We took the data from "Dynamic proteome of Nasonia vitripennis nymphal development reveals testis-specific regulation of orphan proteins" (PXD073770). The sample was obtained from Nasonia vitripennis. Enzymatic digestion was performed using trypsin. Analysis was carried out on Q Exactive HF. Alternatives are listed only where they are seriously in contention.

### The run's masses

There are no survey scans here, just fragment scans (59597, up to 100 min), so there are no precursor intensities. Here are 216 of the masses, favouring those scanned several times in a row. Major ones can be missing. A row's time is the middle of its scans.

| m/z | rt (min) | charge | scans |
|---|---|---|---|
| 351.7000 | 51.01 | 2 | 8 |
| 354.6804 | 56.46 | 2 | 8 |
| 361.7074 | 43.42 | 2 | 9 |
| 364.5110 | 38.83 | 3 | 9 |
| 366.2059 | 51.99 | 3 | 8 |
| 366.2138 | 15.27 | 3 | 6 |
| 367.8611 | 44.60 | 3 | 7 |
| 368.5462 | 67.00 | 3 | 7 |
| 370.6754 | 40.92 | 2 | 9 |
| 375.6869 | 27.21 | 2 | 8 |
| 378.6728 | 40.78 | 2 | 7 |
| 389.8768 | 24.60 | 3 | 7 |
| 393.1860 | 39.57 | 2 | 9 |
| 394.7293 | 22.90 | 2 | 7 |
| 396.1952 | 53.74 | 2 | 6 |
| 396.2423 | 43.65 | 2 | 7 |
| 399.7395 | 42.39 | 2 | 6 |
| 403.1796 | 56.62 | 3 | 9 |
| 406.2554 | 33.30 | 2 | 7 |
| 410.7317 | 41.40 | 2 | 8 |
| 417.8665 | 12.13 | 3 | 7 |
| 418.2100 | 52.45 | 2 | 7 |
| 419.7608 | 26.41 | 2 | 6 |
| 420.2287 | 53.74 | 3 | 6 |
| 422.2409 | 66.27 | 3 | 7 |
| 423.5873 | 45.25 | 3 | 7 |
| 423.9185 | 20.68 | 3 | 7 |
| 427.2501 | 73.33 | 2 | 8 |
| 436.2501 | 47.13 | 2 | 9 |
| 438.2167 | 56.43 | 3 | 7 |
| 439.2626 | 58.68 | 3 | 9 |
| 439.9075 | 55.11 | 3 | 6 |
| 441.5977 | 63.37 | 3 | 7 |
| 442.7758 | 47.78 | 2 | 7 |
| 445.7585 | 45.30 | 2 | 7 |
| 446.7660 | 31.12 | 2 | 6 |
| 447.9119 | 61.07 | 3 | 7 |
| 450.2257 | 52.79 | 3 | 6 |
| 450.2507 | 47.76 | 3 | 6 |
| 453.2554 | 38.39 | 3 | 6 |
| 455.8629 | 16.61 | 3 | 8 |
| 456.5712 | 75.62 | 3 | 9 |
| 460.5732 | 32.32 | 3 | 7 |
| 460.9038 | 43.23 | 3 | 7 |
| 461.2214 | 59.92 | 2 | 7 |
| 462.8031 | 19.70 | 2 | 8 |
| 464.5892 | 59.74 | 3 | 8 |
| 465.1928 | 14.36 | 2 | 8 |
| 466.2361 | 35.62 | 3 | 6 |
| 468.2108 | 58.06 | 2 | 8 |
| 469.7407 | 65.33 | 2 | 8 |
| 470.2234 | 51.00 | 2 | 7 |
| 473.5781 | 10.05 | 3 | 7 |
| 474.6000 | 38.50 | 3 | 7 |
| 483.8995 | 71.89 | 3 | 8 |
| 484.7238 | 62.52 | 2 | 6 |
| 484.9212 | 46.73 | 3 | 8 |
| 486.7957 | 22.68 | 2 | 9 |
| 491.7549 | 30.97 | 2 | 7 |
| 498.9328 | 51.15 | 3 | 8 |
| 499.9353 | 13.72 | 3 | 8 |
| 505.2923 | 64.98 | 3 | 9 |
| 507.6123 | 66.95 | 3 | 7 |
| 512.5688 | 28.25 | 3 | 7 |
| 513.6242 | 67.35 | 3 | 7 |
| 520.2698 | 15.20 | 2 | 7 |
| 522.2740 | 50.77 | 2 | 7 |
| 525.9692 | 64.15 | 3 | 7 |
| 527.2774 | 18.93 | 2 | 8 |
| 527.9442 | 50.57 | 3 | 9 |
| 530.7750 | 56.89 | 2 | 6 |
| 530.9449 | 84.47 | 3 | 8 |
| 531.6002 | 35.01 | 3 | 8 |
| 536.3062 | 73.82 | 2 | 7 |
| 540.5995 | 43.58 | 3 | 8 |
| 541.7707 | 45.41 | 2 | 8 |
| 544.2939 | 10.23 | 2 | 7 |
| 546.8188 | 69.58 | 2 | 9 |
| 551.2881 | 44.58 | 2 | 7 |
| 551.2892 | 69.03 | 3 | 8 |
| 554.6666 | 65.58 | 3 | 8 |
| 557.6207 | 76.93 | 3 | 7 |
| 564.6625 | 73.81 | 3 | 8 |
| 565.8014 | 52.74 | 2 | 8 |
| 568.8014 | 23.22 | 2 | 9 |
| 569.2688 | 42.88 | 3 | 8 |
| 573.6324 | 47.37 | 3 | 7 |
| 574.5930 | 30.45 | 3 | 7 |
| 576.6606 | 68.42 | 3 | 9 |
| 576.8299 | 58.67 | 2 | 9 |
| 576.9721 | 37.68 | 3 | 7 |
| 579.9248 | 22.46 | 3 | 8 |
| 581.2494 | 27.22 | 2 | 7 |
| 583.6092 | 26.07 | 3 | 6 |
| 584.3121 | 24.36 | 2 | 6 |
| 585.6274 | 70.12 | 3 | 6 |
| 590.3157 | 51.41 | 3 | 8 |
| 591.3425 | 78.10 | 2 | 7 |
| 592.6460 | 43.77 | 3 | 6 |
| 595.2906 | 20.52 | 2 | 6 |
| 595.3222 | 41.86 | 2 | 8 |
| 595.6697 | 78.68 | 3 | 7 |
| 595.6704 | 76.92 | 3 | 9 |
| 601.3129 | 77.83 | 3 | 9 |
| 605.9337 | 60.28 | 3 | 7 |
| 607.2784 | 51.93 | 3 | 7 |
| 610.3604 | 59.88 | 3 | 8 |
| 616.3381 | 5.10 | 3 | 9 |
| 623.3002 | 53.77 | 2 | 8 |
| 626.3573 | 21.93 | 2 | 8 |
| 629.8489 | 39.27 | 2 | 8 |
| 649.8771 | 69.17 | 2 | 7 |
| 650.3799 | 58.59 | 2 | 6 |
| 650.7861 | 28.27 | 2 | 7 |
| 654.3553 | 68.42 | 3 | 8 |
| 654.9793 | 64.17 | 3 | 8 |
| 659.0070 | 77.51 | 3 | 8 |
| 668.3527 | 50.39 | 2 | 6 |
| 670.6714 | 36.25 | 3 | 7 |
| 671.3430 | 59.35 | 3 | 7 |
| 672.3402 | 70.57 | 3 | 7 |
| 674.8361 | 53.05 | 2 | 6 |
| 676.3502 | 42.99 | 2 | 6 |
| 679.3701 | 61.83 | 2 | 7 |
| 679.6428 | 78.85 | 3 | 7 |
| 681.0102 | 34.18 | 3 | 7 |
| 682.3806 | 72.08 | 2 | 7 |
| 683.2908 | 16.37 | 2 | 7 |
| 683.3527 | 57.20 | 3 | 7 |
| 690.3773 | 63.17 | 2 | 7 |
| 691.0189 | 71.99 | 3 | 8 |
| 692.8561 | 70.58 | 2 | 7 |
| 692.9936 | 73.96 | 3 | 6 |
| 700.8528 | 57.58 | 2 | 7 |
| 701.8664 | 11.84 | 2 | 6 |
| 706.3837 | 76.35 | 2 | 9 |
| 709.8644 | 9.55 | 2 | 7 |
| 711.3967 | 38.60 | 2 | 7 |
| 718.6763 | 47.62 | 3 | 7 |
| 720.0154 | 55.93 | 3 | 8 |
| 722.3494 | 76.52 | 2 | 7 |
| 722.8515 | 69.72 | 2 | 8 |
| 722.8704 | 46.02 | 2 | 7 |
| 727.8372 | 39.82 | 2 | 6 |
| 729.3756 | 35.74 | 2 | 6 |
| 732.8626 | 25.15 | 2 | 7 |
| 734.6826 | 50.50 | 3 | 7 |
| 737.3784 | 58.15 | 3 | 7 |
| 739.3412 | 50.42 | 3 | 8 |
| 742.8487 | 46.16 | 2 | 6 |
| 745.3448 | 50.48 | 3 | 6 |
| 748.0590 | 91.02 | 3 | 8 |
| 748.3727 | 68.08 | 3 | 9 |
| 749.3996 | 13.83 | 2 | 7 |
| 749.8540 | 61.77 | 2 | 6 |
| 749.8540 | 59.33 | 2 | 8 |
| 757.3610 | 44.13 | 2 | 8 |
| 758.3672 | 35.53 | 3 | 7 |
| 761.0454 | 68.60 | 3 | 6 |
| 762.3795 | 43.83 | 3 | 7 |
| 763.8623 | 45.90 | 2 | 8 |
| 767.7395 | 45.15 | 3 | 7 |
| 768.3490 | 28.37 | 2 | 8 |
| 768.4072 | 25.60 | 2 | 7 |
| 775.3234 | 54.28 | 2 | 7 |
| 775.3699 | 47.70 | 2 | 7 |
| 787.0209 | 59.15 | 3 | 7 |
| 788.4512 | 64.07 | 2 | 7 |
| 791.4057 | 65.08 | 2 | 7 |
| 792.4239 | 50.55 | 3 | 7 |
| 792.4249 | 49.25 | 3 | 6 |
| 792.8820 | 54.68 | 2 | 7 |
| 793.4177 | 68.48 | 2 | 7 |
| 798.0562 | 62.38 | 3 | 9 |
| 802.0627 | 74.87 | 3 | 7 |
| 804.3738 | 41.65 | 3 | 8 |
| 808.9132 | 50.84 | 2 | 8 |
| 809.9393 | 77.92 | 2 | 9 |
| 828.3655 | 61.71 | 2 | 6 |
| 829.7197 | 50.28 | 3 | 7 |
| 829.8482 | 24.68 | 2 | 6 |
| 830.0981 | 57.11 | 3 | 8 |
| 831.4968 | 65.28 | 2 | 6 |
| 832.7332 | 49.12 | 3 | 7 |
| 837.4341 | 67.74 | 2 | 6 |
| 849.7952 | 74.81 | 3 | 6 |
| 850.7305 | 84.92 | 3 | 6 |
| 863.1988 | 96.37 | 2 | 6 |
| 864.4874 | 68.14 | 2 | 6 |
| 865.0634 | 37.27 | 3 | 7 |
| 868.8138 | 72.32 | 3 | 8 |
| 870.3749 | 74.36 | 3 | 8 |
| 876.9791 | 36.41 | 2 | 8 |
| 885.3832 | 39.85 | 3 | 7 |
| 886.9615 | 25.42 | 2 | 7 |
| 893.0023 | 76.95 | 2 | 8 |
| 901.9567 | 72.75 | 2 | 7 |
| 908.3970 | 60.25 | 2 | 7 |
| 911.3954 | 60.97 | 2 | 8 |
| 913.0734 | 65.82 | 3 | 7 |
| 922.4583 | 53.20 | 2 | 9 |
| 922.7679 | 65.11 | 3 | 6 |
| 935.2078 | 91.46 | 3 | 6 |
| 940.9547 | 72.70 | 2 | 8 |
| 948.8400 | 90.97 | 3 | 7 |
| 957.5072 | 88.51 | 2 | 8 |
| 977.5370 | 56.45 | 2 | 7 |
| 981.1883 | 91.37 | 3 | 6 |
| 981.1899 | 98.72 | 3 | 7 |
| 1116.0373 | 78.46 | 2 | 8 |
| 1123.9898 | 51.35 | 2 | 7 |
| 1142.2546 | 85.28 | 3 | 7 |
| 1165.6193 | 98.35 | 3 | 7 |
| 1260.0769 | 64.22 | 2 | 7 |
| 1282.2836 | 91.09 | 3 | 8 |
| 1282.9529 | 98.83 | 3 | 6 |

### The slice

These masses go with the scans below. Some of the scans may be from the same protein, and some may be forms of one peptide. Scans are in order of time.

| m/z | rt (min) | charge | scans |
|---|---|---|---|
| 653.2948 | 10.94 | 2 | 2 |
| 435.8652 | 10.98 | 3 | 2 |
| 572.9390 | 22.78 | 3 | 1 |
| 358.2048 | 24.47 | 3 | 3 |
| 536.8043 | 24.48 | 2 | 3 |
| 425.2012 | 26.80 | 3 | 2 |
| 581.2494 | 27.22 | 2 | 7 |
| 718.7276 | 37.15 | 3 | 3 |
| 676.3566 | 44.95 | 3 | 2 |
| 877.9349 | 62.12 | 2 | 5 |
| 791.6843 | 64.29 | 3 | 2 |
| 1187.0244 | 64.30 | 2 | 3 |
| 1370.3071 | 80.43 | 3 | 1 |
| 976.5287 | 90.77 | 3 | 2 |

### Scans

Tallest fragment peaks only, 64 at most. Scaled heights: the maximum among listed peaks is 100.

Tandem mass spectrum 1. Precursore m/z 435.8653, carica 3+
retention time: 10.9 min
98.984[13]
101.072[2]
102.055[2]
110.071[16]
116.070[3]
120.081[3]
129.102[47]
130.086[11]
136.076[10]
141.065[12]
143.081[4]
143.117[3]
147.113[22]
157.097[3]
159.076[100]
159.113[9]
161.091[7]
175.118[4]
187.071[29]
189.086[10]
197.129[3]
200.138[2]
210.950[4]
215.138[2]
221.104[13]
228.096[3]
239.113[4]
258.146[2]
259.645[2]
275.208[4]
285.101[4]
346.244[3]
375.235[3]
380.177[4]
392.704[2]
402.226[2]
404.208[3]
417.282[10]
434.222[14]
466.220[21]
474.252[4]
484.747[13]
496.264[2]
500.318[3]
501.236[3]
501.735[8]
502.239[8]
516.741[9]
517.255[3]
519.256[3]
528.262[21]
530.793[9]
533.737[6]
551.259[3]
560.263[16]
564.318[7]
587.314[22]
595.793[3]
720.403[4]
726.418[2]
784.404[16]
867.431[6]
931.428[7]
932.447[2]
Labelled peaks: 147.113 y1; 275.208 y2; 346.244 y3; 417.282 y4; 564.318 y5; 784.404 y7; 392.704 y7^2+; 931.428 y8; 466.220 y8^2+; 516.741 y9^2+; 560.263 y10^2+; 187.071 b2; 129.102 y1-18; 130.086 y1-17; 500.318 y5-64; 720.403 y7-64; 434.222 y8-64^2+; 484.747 y9-64^2+; 528.262 y10-64^2+; 551.259 y10-18^2+; 159.076 a2; 143.081 int AA; 161.091 int ST-28; 189.086 int ST; 200.138 int AK; 136.076 immonium Y
Sequence: DASTM[+15.9949]GYM[+15.9949]AAKK, probability 0.99
From: Heat shock protein 83 (A0A7M7GKI1)

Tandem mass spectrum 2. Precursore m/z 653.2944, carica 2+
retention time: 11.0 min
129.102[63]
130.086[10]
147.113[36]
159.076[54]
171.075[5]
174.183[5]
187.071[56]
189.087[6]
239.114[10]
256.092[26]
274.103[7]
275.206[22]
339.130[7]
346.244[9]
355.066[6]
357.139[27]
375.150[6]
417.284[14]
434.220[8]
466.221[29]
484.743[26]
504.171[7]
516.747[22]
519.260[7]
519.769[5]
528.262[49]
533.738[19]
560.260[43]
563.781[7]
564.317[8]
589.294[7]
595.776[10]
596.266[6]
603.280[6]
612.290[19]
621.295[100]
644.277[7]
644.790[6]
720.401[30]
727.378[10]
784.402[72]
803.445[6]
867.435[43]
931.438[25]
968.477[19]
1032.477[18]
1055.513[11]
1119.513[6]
Same neutral mass as scan 1, in a different charge state and at about the same time. The peaks in common include scan 1's y3, y4, y5, y7, y8, y8^2+, y9^2+ and y10^2+.
Labelled peaks: 147.113 y1; 275.206 y2; 346.244 y3; 417.284 y4; 564.317 y5; 727.378 y6; 784.402 y7; 931.438 y8; 466.221 y8^2+; 1032.477 y9; 516.747 y9^2+; 1119.513 y10; 560.260 y10^2+; 595.776 y11^2+; 187.071 b2; 274.103 b3; 375.150 b4; 129.102 y1-18; 130.086 y1-17; 720.401 y7-64; 867.435 y8-64; 434.220 y8-64^2+; 484.743 y9-64^2+; 1055.513 y10-64; 528.262 y10-64^2+; 563.781 y11-64^2+; 256.092 b3-18; 357.139 b4-18; 504.171 b5-18; 159.076 a2; 621.295 precursor-64^2+; 171.075 int ST-18; 189.087 int ST
Sequence: DASTM[+15.9949]GYM[+15.9949]AAKK, probability 0.99
From: Heat shock protein 83 (A0A7M7GKI1)

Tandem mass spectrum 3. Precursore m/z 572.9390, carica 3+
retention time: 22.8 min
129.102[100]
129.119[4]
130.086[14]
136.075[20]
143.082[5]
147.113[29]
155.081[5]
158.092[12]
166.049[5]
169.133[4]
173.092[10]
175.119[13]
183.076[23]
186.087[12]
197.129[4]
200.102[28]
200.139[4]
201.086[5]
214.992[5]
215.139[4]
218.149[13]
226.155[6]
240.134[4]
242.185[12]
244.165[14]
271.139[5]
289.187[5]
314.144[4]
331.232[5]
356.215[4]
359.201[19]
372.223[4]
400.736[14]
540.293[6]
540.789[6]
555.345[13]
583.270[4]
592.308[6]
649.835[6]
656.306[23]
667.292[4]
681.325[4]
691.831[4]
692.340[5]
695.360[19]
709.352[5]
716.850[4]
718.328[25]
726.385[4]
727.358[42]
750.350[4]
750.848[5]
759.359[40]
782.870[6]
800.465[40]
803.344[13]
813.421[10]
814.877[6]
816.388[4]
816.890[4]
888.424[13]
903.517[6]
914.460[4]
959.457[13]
Labelled peaks: 147.113 y1; 218.149 y2; 289.187 y3; 656.306 y6; 803.344 y7; 667.292 y12^2+; 759.359 y14^2+; 200.102 b2; 271.139 b3; 726.385 b7; 813.421 b8; 914.460 b9; 129.102 y1-18; 130.086 y1-17; 200.139 y2-18; 372.223 y4-64; 592.308 y6-64; 727.358 y14-64^2+; 750.350 y14-18^2+; 750.848 y14-17^2+; 814.877 y15-17^2+; 183.076 b2-17; 709.352 b7-17; 136.075 immonium Y
Sequence: AQALRDASTM[+15.9949]GYM[+15.9949]AAK, probability 0.99
From: Heat shock protein 83 (A0A7M7GKI1)

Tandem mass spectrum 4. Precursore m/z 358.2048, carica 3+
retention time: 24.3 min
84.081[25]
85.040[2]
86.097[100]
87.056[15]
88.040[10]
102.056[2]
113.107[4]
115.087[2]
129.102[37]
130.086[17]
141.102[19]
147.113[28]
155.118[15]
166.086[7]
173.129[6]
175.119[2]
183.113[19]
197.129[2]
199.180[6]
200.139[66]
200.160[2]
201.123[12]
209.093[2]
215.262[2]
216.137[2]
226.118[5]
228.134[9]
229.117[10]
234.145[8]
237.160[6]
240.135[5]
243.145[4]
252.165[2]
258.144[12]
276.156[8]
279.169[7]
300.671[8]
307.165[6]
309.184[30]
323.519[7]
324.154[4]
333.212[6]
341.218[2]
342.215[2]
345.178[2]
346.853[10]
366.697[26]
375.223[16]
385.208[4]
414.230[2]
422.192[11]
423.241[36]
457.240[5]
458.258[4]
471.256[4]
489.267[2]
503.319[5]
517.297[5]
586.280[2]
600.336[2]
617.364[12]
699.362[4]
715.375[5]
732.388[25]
Labelled peaks: 147.113 y1; 276.156 y2; 375.223 y3; 503.319 y4; 252.165 y4^2+; 617.364 y5; 309.184 y5^2+; 732.388 y6; 366.697 y6^2+; 423.241 y7^2+; 228.134 b2; 341.218 b3; 129.102 y1-18; 130.086 y1-17; 258.144 y2-18; 600.336 y5-17; 300.671 y5-17^2+; 414.230 y7-18^2+; 87.056 a1; 200.139 a2; 201.123 int LD-28; 229.117 int LD; 243.145 int NK; 342.215 int NKV; 457.240 int DNKV; 471.256 int LDNK; 84.081 immonium K-17; 86.097 immonium L/I; 88.040 immonium D; 102.056 immonium E
Sequence: NILDNKVEK, probability 0.99
From: Heat shock protein 83 (A0A7M7GKI1)

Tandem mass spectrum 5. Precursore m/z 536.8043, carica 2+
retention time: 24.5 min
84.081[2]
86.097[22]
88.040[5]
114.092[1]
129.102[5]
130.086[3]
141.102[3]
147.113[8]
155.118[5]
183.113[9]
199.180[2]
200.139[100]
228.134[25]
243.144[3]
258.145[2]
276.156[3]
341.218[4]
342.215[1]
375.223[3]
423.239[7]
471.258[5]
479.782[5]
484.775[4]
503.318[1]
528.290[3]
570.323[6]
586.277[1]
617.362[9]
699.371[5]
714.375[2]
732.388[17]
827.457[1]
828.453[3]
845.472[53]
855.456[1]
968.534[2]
Same neutral mass as scan 4, at another charge and at about the same time. The peaks in common include that scan's b3, y1, y2, y3, y4, y5, y6 and y7^2+.
Labelled peaks: 147.113 y1; 276.156 y2; 375.223 y3; 503.318 y4; 617.362 y5; 732.388 y6; 845.472 y7; 423.239 y7^2+; 479.782 y8^2+; 228.134 b2; 341.218 b3; 129.102 y1-18; 130.086 y1-17; 258.145 y2-18; 714.375 y6-18; 827.457 y7-18; 200.139 a2; 528.290 precursor-17^2+; 243.144 int NK; 342.215 int NKV; 471.258 int LDNK; 84.081 immonium K-17; 86.097 immonium L/I; 88.040 immonium D
Sequence: NILDNKVEK, probability 0.99
From: Heat shock protein 83 (A0A7M7GKI1)

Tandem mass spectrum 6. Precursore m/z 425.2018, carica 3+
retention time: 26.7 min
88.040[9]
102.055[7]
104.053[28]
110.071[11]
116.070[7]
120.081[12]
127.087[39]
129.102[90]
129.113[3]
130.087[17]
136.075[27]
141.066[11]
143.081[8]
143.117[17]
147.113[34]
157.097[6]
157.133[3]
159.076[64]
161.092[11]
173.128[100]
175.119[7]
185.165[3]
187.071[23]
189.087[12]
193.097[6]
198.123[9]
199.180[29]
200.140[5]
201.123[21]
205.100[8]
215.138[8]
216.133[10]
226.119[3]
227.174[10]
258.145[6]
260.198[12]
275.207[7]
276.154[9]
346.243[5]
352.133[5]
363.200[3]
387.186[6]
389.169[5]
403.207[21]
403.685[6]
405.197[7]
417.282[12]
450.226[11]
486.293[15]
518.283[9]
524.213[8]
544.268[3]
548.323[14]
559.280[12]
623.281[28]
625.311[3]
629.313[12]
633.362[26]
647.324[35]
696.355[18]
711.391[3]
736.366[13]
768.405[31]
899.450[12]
Compared with scan 1, this peptide measures about 31.99 Da lighter. Shared peaks include that scan's b2, y1, y2, y3 and y4. Shifted by that mass, divided by the ion's charge: that scan's y8 to 899.450, y8^2+ to 450.226, y10^2+ to 544.268.
Labelled peaks: 147.113 y1; 275.207 y2; 346.243 y3; 417.282 y4; 548.323 y5; 711.391 y6; 768.405 y7; 899.450 y8; 450.226 y8^2+; 544.268 y10^2+; 187.071 b2; 129.102 y1-18; 130.087 y1-17; 88.040 a1; 159.076 a2; 352.133 int MGY; 104.053 immonium M; 136.075 immonium Y
Sequence: DASTMGYMAAKK, probability 0.99
From: Heat shock protein 83 (A0A7M7GKI1)

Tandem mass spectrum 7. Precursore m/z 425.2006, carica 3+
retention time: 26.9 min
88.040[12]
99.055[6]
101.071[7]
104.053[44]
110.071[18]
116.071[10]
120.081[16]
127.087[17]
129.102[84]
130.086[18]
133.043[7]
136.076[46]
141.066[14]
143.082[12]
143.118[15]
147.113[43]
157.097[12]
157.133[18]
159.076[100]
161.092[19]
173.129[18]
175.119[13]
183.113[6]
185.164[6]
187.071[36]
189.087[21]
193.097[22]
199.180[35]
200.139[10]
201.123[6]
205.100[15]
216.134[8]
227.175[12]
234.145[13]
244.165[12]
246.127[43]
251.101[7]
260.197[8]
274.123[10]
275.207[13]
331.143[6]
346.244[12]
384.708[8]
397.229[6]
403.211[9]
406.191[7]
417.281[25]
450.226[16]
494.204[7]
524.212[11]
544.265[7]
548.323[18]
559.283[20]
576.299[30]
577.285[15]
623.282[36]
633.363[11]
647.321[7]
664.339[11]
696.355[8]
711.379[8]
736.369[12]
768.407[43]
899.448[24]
The same precursor as scan 6 and at about the same time. The peaks in common include scan 6's y3, y4, y5, y6, y7, y8, y8^2+ and y10^2+.
Labelled peaks: 147.113 y1; 275.207 y2; 346.244 y3; 417.281 y4; 548.323 y5; 711.379 y6; 768.407 y7; 384.708 y7^2+; 899.448 y8; 450.226 y8^2+; 544.265 y10^2+; 187.071 b2; 129.102 y1-18; 130.086 y1-17; 88.040 a1; 159.076 a2; 274.123 int MAA; 104.053 immonium M; 136.076 immonium Y
Sequence: DASTMGYMAAKK, probability 0.99
From: Heat shock protein 83 (A0A7M7GKI1)

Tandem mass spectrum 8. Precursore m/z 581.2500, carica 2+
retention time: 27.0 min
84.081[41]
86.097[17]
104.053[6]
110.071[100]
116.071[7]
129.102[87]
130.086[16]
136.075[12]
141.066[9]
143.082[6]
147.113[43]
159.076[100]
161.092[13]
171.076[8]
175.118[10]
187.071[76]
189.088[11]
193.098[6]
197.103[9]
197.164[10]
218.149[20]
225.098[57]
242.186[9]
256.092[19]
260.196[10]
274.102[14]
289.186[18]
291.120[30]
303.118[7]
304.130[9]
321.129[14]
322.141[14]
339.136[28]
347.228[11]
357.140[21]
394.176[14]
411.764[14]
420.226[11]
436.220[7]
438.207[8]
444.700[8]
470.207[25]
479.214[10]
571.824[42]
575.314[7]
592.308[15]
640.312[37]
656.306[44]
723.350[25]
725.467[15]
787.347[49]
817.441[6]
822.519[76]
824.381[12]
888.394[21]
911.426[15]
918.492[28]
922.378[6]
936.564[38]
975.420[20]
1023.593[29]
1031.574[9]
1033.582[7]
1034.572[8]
Against scan 1, the neutral mass is about 144.09 Da lighter. Recurring here: scan 1's b2 and y1. Moved by the same mass, divided by the ion's charge: scan 1's y5 to 420.226 (y4 here), y7 to 640.312 (y6 here), y8 to 787.347 (y7 here), y8^2+ to 394.176 (y7^2+ here), y9^2+ to 444.700 (y8^2+ here).
Labelled peaks: 147.113 y1; 218.149 y2; 289.186 y3; 420.226 y4; 640.312 y6; 787.347 y7; 394.176 y7^2+; 888.394 y8; 444.700 y8^2+; 975.420 y9; 187.071 b2; 274.102 b3; 129.102 y1-18; 130.086 y1-17; 723.350 y7-64; 911.426 y9-64; 479.214 y9-18^2+; 256.092 b3-18; 357.140 b4-18; 159.076 a2; 84.081 immonium K-17; 104.053 immonium M; 136.075 immonium Y
Sequence: DASTM[+15.9949]GYMAAK, probability 0.60 or DASTMGYM[+15.9949]AAK, probability 0.40
From: Heat shock protein 83 (A0A7M7GKI1)

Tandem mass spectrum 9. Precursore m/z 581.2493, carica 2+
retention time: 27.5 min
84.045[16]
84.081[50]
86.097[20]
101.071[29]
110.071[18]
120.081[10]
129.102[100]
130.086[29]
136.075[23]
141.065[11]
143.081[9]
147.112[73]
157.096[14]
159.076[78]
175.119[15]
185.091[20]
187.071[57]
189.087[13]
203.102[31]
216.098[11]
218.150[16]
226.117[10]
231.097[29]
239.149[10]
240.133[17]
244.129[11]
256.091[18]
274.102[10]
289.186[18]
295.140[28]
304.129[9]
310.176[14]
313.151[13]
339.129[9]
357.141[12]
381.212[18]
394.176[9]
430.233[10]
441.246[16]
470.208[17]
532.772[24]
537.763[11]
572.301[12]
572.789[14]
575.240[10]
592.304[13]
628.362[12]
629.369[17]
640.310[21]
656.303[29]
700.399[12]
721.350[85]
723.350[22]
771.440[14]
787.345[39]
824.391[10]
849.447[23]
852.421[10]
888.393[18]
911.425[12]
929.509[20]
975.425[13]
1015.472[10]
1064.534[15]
Compared with scan 1, the neutral mass is about 144.09 Da lighter. The peaks in common include that scan's b2 and y1. Shifted by that mass, divided by the ion's charge: that scan's y8 to 787.345 (y7 here), y8^2+ to 394.176 (y7^2+ here).
Labelled peaks: 147.112 y1; 218.150 y2; 289.186 y3; 656.303 y6; 787.345 y7; 394.176 y7^2+; 888.393 y8; 975.425 y9; 187.071 b2; 274.102 b3; 129.102 y1-18; 130.086 y1-17; 592.304 y6-64; 723.350 y7-64; 824.391 y8-64; 911.425 y9-64; 256.091 b3-18; 357.141 b4-18; 159.076 a2; 84.081 immonium K-17; 136.075 immonium Y
Sequence: DASTMGYM[+15.9949]AAK, probability 0.55 or DASTM[+15.9949]GYMAAK, probability 0.45
From: Heat shock protein 83 (A0A7M7GKI1)

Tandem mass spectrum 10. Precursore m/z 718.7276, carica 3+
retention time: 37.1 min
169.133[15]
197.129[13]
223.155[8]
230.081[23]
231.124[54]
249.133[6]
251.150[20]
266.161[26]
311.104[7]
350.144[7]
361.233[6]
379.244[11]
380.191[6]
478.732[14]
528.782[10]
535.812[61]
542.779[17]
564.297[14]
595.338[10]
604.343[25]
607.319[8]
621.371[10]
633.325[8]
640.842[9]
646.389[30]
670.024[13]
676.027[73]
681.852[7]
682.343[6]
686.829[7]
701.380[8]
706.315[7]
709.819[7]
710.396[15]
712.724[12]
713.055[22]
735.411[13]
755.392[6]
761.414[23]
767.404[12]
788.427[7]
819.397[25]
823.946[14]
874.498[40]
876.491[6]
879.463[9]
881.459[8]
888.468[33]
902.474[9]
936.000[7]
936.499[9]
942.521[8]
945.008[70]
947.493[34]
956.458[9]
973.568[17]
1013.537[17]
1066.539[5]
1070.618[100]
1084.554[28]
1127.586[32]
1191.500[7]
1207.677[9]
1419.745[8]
Labelled peaks: 646.389 y5; 761.414 y6; 874.498 y7; 973.568 y8; 1070.618 y9; 535.812 y9^2+; 1207.677 y10; 604.343 y10^2+; 1419.745 y12; 767.404 y13^2+; 823.946 y14^2+; 888.468 y15^2+; 945.008 y16^2+; 1013.537 y17^2+; 676.027 y17^3+; 266.161 b2; 379.244 b3; 621.371 b5; 735.411 b6; 947.493 b8; 1084.554 b9; 542.779 b9^2+; 640.842 b11^2+; 595.338 y10-18^2+; 701.380 y12-18^2+; 879.463 y15-18^2+; 936.000 y16-18^2+; 936.499 y16-17^2+; 249.133 b2-17; 361.233 b3-18; 1066.539 b9-18; 712.724 precursor-18^3+; 713.055 precursor-17^3+; 169.133 int PV-28; 197.129 int PV; 223.155 int HL-28; 251.150 int HL; 350.144 int PDH; 380.191 int HLE
Sequence: KHLEINPDHPVIDTLREK, probability 0.99
From: Heat shock protein 83 (A0A7M7GKI1)

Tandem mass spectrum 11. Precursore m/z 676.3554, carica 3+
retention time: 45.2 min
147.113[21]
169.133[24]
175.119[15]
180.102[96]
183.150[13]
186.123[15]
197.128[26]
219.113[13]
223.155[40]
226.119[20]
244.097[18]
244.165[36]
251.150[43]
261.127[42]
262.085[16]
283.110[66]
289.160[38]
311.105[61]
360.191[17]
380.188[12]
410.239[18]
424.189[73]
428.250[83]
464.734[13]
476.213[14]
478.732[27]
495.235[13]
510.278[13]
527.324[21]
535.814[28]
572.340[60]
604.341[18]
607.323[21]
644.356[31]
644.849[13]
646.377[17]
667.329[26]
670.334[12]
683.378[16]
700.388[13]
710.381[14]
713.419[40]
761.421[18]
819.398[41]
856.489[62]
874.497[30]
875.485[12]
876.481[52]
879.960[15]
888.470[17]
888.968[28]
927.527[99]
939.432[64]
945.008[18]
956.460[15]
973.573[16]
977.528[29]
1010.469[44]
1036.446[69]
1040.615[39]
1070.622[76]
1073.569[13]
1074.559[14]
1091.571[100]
Labelled peaks: 147.113 y1; 761.421 y6; 874.497 y7; 973.573 y8; 1070.622 y9; 535.814 y9^2+; 604.341 y10^2+; 710.381 y12^2+; 888.470 y15^2+; 945.008 y16^2+; 251.150 b2; 380.188 b3; 607.323 b5; 819.398 b7; 956.460 b8; 478.732 b8^2+; 527.324 y4-18; 856.489 y7-18; 879.960 y15-17^2+; 939.432 b8-17; 223.155 a2; 888.968 y15^2+ isotope
Sequence: HLEINPDHPVIDTLREK with an M+1 precursor, probability 0.90
From: Heat shock protein 83 (A0A7M7GKI1)

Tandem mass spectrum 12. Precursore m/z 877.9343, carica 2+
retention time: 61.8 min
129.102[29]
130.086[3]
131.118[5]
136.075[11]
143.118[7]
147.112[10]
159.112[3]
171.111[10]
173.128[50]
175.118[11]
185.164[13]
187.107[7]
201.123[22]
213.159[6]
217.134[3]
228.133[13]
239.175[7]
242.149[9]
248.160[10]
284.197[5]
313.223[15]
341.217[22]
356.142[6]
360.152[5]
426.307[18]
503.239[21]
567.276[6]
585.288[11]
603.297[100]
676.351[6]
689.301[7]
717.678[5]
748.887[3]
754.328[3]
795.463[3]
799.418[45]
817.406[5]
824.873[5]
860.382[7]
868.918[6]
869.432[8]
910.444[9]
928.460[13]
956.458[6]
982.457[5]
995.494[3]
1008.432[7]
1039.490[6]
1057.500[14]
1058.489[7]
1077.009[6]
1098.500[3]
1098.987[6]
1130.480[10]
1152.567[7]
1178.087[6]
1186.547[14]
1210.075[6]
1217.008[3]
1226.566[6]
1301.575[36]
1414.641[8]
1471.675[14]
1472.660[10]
Labelled peaks: 147.112 y1; 248.160 y2; 603.297 y5; 799.418 y7; 928.460 y8; 1057.500 y9; 1186.547 y10; 1301.575 y11; 1414.641 y12; 1471.675 y13; 171.111 b2; 284.197 b3; 341.217 b4; 956.458 b9; 1152.567 b11; 129.102 y1-18; 130.086 y1-17; 585.288 y5-18; 910.444 y8-18; 1039.490 y9-18; 143.118 a2; 313.223 a4; 869.432 precursor-17^2+; 228.133 int GLG; 356.142 int EEP
Sequence: LGLGIDEEEPVPEETK, probability 0.90
From: Heat shock protein 83 (A0A7M7GKI1)

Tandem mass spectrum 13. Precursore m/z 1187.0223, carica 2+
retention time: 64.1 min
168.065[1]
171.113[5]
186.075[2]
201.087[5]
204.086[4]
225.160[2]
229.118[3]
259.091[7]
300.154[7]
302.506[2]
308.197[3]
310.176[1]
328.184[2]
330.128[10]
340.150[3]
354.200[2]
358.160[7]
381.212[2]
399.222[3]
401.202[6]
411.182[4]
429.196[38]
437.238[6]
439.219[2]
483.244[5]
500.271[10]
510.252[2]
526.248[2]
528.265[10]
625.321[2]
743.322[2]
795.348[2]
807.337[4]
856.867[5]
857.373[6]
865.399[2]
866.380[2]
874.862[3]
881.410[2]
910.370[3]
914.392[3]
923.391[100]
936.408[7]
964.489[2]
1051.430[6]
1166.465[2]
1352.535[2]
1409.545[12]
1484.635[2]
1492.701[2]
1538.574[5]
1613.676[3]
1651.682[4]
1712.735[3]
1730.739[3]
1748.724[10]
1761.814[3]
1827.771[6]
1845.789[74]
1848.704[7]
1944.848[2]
Labelled peaks: 936.408 y8; 1051.430 y9; 1166.465 y10; 1352.535 y12; 1409.545 y13; 1538.574 y14; 1651.682 y15; 1748.724 y16; 874.862 y16^2+; 1845.789 y17; 923.391 y17^2+; 1944.848 y18; 171.113 b2; 300.154 b3; 429.196 b4; 528.265 b5; 625.321 b6; 964.489 b9; 1730.739 y16-18; 1827.771 y17-18; 914.392 y17-18^2+; 411.182 b4-18; 510.252 b5-18; 401.202 a4; 500.271 a5; 201.087 int AE; 229.118 int EV; 259.091 int EE; 308.197 int PPL; 330.128 int AEE; 340.150 int EEV-18; 358.160 int EEV; 437.238 int PPLE
Sequence: VAEEVPPLEGGEDDASRMEEVD, probability 0.99
From: Heat shock protein 83 (A0A7M7GKI1)

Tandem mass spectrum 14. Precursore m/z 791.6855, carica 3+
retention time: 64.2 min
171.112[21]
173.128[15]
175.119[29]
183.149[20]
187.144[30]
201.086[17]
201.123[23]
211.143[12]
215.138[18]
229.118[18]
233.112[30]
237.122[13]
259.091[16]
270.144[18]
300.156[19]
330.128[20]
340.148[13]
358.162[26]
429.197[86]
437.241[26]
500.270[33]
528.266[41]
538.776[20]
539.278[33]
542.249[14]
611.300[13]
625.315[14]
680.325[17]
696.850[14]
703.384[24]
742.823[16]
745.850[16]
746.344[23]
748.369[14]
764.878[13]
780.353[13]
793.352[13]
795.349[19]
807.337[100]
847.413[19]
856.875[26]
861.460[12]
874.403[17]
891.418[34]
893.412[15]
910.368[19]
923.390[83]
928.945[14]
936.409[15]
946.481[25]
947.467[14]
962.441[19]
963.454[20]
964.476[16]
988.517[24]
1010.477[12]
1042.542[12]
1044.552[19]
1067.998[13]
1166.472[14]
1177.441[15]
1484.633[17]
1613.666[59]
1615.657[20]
The same neutral mass as scan 13, in a different charge state and at about the same time. Recurring here: that scan's b2, b3, b4, b5, b6, y8, y10 and y17^2+.
Labelled peaks: 233.112 y2; 936.409 y8; 1166.472 y10; 923.390 y17^2+; 171.112 b2; 300.156 b3; 429.197 b4; 528.266 b5; 625.315 b6; 946.481 b9-18; 500.270 a5; 330.128 int AEE; 340.148 int EEV-18; 358.162 int EEV; 437.241 int PPLE
Sequence: VAEEVPPLEGGEDDASRMEEVD, probability 0.90
From: Heat shock protein 83 (A0A7M7GKI1)

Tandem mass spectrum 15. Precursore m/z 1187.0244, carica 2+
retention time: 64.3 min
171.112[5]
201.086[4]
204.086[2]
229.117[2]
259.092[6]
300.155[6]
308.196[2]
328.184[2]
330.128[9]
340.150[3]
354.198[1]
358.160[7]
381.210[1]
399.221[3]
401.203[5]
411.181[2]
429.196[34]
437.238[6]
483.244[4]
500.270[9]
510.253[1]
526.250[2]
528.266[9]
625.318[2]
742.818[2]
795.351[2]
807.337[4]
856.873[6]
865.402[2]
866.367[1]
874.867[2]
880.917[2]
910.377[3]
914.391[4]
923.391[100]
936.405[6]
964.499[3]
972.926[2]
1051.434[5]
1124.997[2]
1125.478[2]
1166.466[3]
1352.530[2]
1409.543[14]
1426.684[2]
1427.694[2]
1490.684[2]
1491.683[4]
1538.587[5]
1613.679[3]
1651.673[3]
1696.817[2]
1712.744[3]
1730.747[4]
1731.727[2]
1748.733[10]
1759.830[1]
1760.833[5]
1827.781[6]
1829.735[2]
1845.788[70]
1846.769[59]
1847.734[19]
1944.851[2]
The same neutral mass as scan 14, at another charge and at about the same time. Recurring here: scan 14's b2, b3, b4, b5, b6, y8, y10 and y17^2+.
Labelled peaks: 936.405 y8; 1051.434 y9; 1166.466 y10; 1352.530 y12; 1409.543 y13; 1538.587 y14; 1651.673 y15; 1748.733 y16; 874.867 y16^2+; 1845.788 y17; 923.391 y17^2+; 1944.851 y18; 972.926 y18^2+; 171.112 b2; 300.155 b3; 429.196 b4; 528.266 b5; 625.318 b6; 964.499 b9; 1827.781 y17-18; 914.391 y17-18^2+; 510.253 b5-18; 401.203 a4; 500.270 a5; 201.086 int AE; 229.117 int EV; 259.092 int EE; 308.196 int PPL; 330.128 int AEE; 340.150 int EEV-18; 358.160 int EEV; 437.238 int PPLE
Sequence: VAEEVPPLEGGEDDASRMEEVD, probability 0.99
From: Heat shock protein 83 (A0A7M7GKI1)

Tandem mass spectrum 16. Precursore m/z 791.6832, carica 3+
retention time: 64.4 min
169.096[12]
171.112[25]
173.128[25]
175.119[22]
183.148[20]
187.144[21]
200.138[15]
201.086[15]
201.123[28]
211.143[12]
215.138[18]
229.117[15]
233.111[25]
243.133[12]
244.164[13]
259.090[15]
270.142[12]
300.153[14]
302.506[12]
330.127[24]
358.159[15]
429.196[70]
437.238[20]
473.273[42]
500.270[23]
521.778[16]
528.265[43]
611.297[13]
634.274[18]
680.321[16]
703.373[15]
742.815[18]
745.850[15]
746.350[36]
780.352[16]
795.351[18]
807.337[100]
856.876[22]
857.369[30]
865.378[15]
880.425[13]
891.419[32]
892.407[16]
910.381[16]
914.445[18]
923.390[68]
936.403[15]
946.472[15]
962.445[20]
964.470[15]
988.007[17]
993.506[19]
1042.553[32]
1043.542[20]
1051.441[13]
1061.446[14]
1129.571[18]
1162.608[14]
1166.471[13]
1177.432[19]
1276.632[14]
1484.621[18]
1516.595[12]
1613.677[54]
The same neutral mass as scan 13, in a different charge state and at about the same time. Recurring here: scan 13's b2, b3, b4, b5, y8, y9, y10 and y17^2+.
Labelled peaks: 233.111 y2; 865.378 y7; 936.403 y8; 1051.441 y9; 1166.471 y10; 923.390 y17^2+; 171.112 b2; 300.153 b3; 429.196 b4; 528.265 b5; 946.472 b9-18; 500.270 a5; 330.127 int AEE; 358.159 int EEV; 437.238 int PPLE
Sequence: VAEEVPPLEGGEDDASRMEEVD, probability 0.90
From: Heat shock protein 83 (A0A7M7GKI1)

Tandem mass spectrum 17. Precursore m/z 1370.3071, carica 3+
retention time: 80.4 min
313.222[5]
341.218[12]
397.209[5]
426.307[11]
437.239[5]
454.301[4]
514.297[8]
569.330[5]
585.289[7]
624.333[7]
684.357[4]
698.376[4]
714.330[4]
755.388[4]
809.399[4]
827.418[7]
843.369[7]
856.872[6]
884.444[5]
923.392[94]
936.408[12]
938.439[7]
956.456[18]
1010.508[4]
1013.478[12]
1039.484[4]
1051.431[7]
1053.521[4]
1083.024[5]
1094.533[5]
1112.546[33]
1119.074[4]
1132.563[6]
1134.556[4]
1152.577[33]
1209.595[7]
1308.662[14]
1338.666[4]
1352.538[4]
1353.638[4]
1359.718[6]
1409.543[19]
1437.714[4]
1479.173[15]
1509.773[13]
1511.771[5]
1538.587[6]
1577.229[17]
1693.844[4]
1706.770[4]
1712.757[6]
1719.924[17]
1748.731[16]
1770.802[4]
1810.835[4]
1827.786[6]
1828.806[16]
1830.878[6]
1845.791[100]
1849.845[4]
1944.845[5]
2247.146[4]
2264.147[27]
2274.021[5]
Relative to scan 14, the neutral mass is about 1735.86 Da heavier. The peaks in common include scan 14's y8 and y17^2+. Moved by the same mass: scan 14's b5 to 2264.147 (b21 here).
Labelled peaks: 936.408 y8; 1051.431 y9; 1352.538 y12; 1409.543 y13; 1538.587 y14; 1748.731 y16; 1845.791 y17; 923.392 y17^2+; 1944.845 y18; 1479.173 y27^2+; 1577.229 y29^2+; 1770.802 y32^2+; 341.218 b4; 454.301 b5; 569.330 b6; 698.376 b7; 827.418 b8; 956.456 b9; 1053.521 b10; 1152.577 b11; 1083.024 b20^2+; 2264.147 b21; 1132.563 b21^2+; 1827.786 y17-18; 809.399 b8-18; 938.439 b9-18; 1134.556 b11-18; 313.222 a4; 426.307 a5; 397.209 int PLEG; 437.239 int PPLE; 585.289 int PEETK; 684.357 int PEETKV
Sequence: LGLGIDEEEPVPEETKVAEEVPPLEGGEDDASRMEEVD, probability 0.90
From: Heat shock protein 83 (A0A7M7GKI1)

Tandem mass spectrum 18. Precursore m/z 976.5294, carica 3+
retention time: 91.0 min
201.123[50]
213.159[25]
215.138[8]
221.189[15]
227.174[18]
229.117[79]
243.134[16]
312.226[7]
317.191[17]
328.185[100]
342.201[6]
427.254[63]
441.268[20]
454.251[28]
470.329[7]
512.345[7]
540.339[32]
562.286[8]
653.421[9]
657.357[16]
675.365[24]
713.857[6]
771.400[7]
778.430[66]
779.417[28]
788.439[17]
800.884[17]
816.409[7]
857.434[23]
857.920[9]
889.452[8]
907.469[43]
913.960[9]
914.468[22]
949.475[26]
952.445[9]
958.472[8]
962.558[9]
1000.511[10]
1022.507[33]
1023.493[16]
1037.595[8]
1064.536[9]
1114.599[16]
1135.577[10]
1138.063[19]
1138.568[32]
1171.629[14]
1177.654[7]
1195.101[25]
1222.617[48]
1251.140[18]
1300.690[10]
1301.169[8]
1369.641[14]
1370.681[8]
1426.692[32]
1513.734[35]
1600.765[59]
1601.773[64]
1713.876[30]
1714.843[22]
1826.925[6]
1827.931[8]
Labelled peaks: 317.191 y3; 454.251 y4; 778.430 y7; 907.469 y8; 1022.507 y9; 1135.577 y10; 1222.617 y11; 1426.692 y13; 713.857 y13^2+; 1513.734 y14; 1600.765 y15; 800.884 y15^2+; 1713.876 y16; 857.434 y16^2+; 1826.925 y17; 913.960 y17^2+; 949.475 y18^2+; 1064.536 y20^2+; 1138.063 y21^2+; 1251.140 y23^2+; 1300.690 y24^2+; 229.117 b2; 328.185 b3; 427.254 b4; 540.339 b5; 653.421 b6; 889.452 y8-18; 201.123 a2; 512.345 a5; 213.159 int LV; 227.174 int LL; 312.226 int LVV; 1138.568 y21^2+ isotope; 1601.773 y15 isotope; 1827.931 y17 isotope
Sequence: DLVVLLFETALLSSGFSLDEPQVHAAR, probability 0.90
From: Heat shock protein 83 (A0A7M7GKI1)

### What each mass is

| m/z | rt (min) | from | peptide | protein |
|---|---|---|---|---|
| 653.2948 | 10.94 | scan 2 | DASTM[+15.9949]GYM[+15.9949]AAKK | Heat shock protein 83 (A0A7M7GKI1) |
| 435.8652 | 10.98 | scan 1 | DASTM[+15.9949]GYM[+15.9949]AAKK | Heat shock protein 83 (A0A7M7GKI1) |
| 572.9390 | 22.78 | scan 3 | AQALRDASTM[+15.9949]GYM[+15.9949]AAK | Heat shock protein 83 (A0A7M7GKI1) |
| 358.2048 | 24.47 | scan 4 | NILDNKVEK | Heat shock protein 83 (A0A7M7GKI1) |
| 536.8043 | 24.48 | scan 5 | NILDNKVEK | Heat shock protein 83 (A0A7M7GKI1) |
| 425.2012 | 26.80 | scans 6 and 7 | DASTMGYMAAKK | Heat shock protein 83 (A0A7M7GKI1) |
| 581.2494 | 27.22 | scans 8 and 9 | DASTM[+15.9949]GYMAAK (site uncertain) | Heat shock protein 83 (A0A7M7GKI1) |
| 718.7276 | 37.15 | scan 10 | KHLEINPDHPVIDTLREK | Heat shock protein 83 (A0A7M7GKI1) |
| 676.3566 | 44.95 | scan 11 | HLEINPDHPVIDTLREK with an M+1 precursor | Heat shock protein 83 (A0A7M7GKI1) |
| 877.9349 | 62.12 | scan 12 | LGLGIDEEEPVPEETK | Heat shock protein 83 (A0A7M7GKI1) |
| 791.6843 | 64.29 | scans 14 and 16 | VAEEVPPLEGGEDDASRMEEVD | Heat shock protein 83 (A0A7M7GKI1) |
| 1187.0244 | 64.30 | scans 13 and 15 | VAEEVPPLEGGEDDASRMEEVD | Heat shock protein 83 (A0A7M7GKI1) |
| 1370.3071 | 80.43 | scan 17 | LGLGIDEEEPVPEETKVAEEVPPLEGGEDDASRMEEVD | Heat shock protein 83 (A0A7M7GKI1) |
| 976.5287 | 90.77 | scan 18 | DLVVLLFETALLSSGFSLDEPQVHAAR | Heat shock protein 83 (A0A7M7GKI1) |

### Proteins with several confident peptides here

- Scans 1, 2, 3, 4, 5, 6, 7, 8, 9, 10, 11, 12, 13, 14, 15, 16, 17 and 18: 10 peptides of Heat shock protein 83 (A0A7M7GKI1). These scans cover residues 569-577, 608-641, 653-679 and 686-723 of its 723 residues.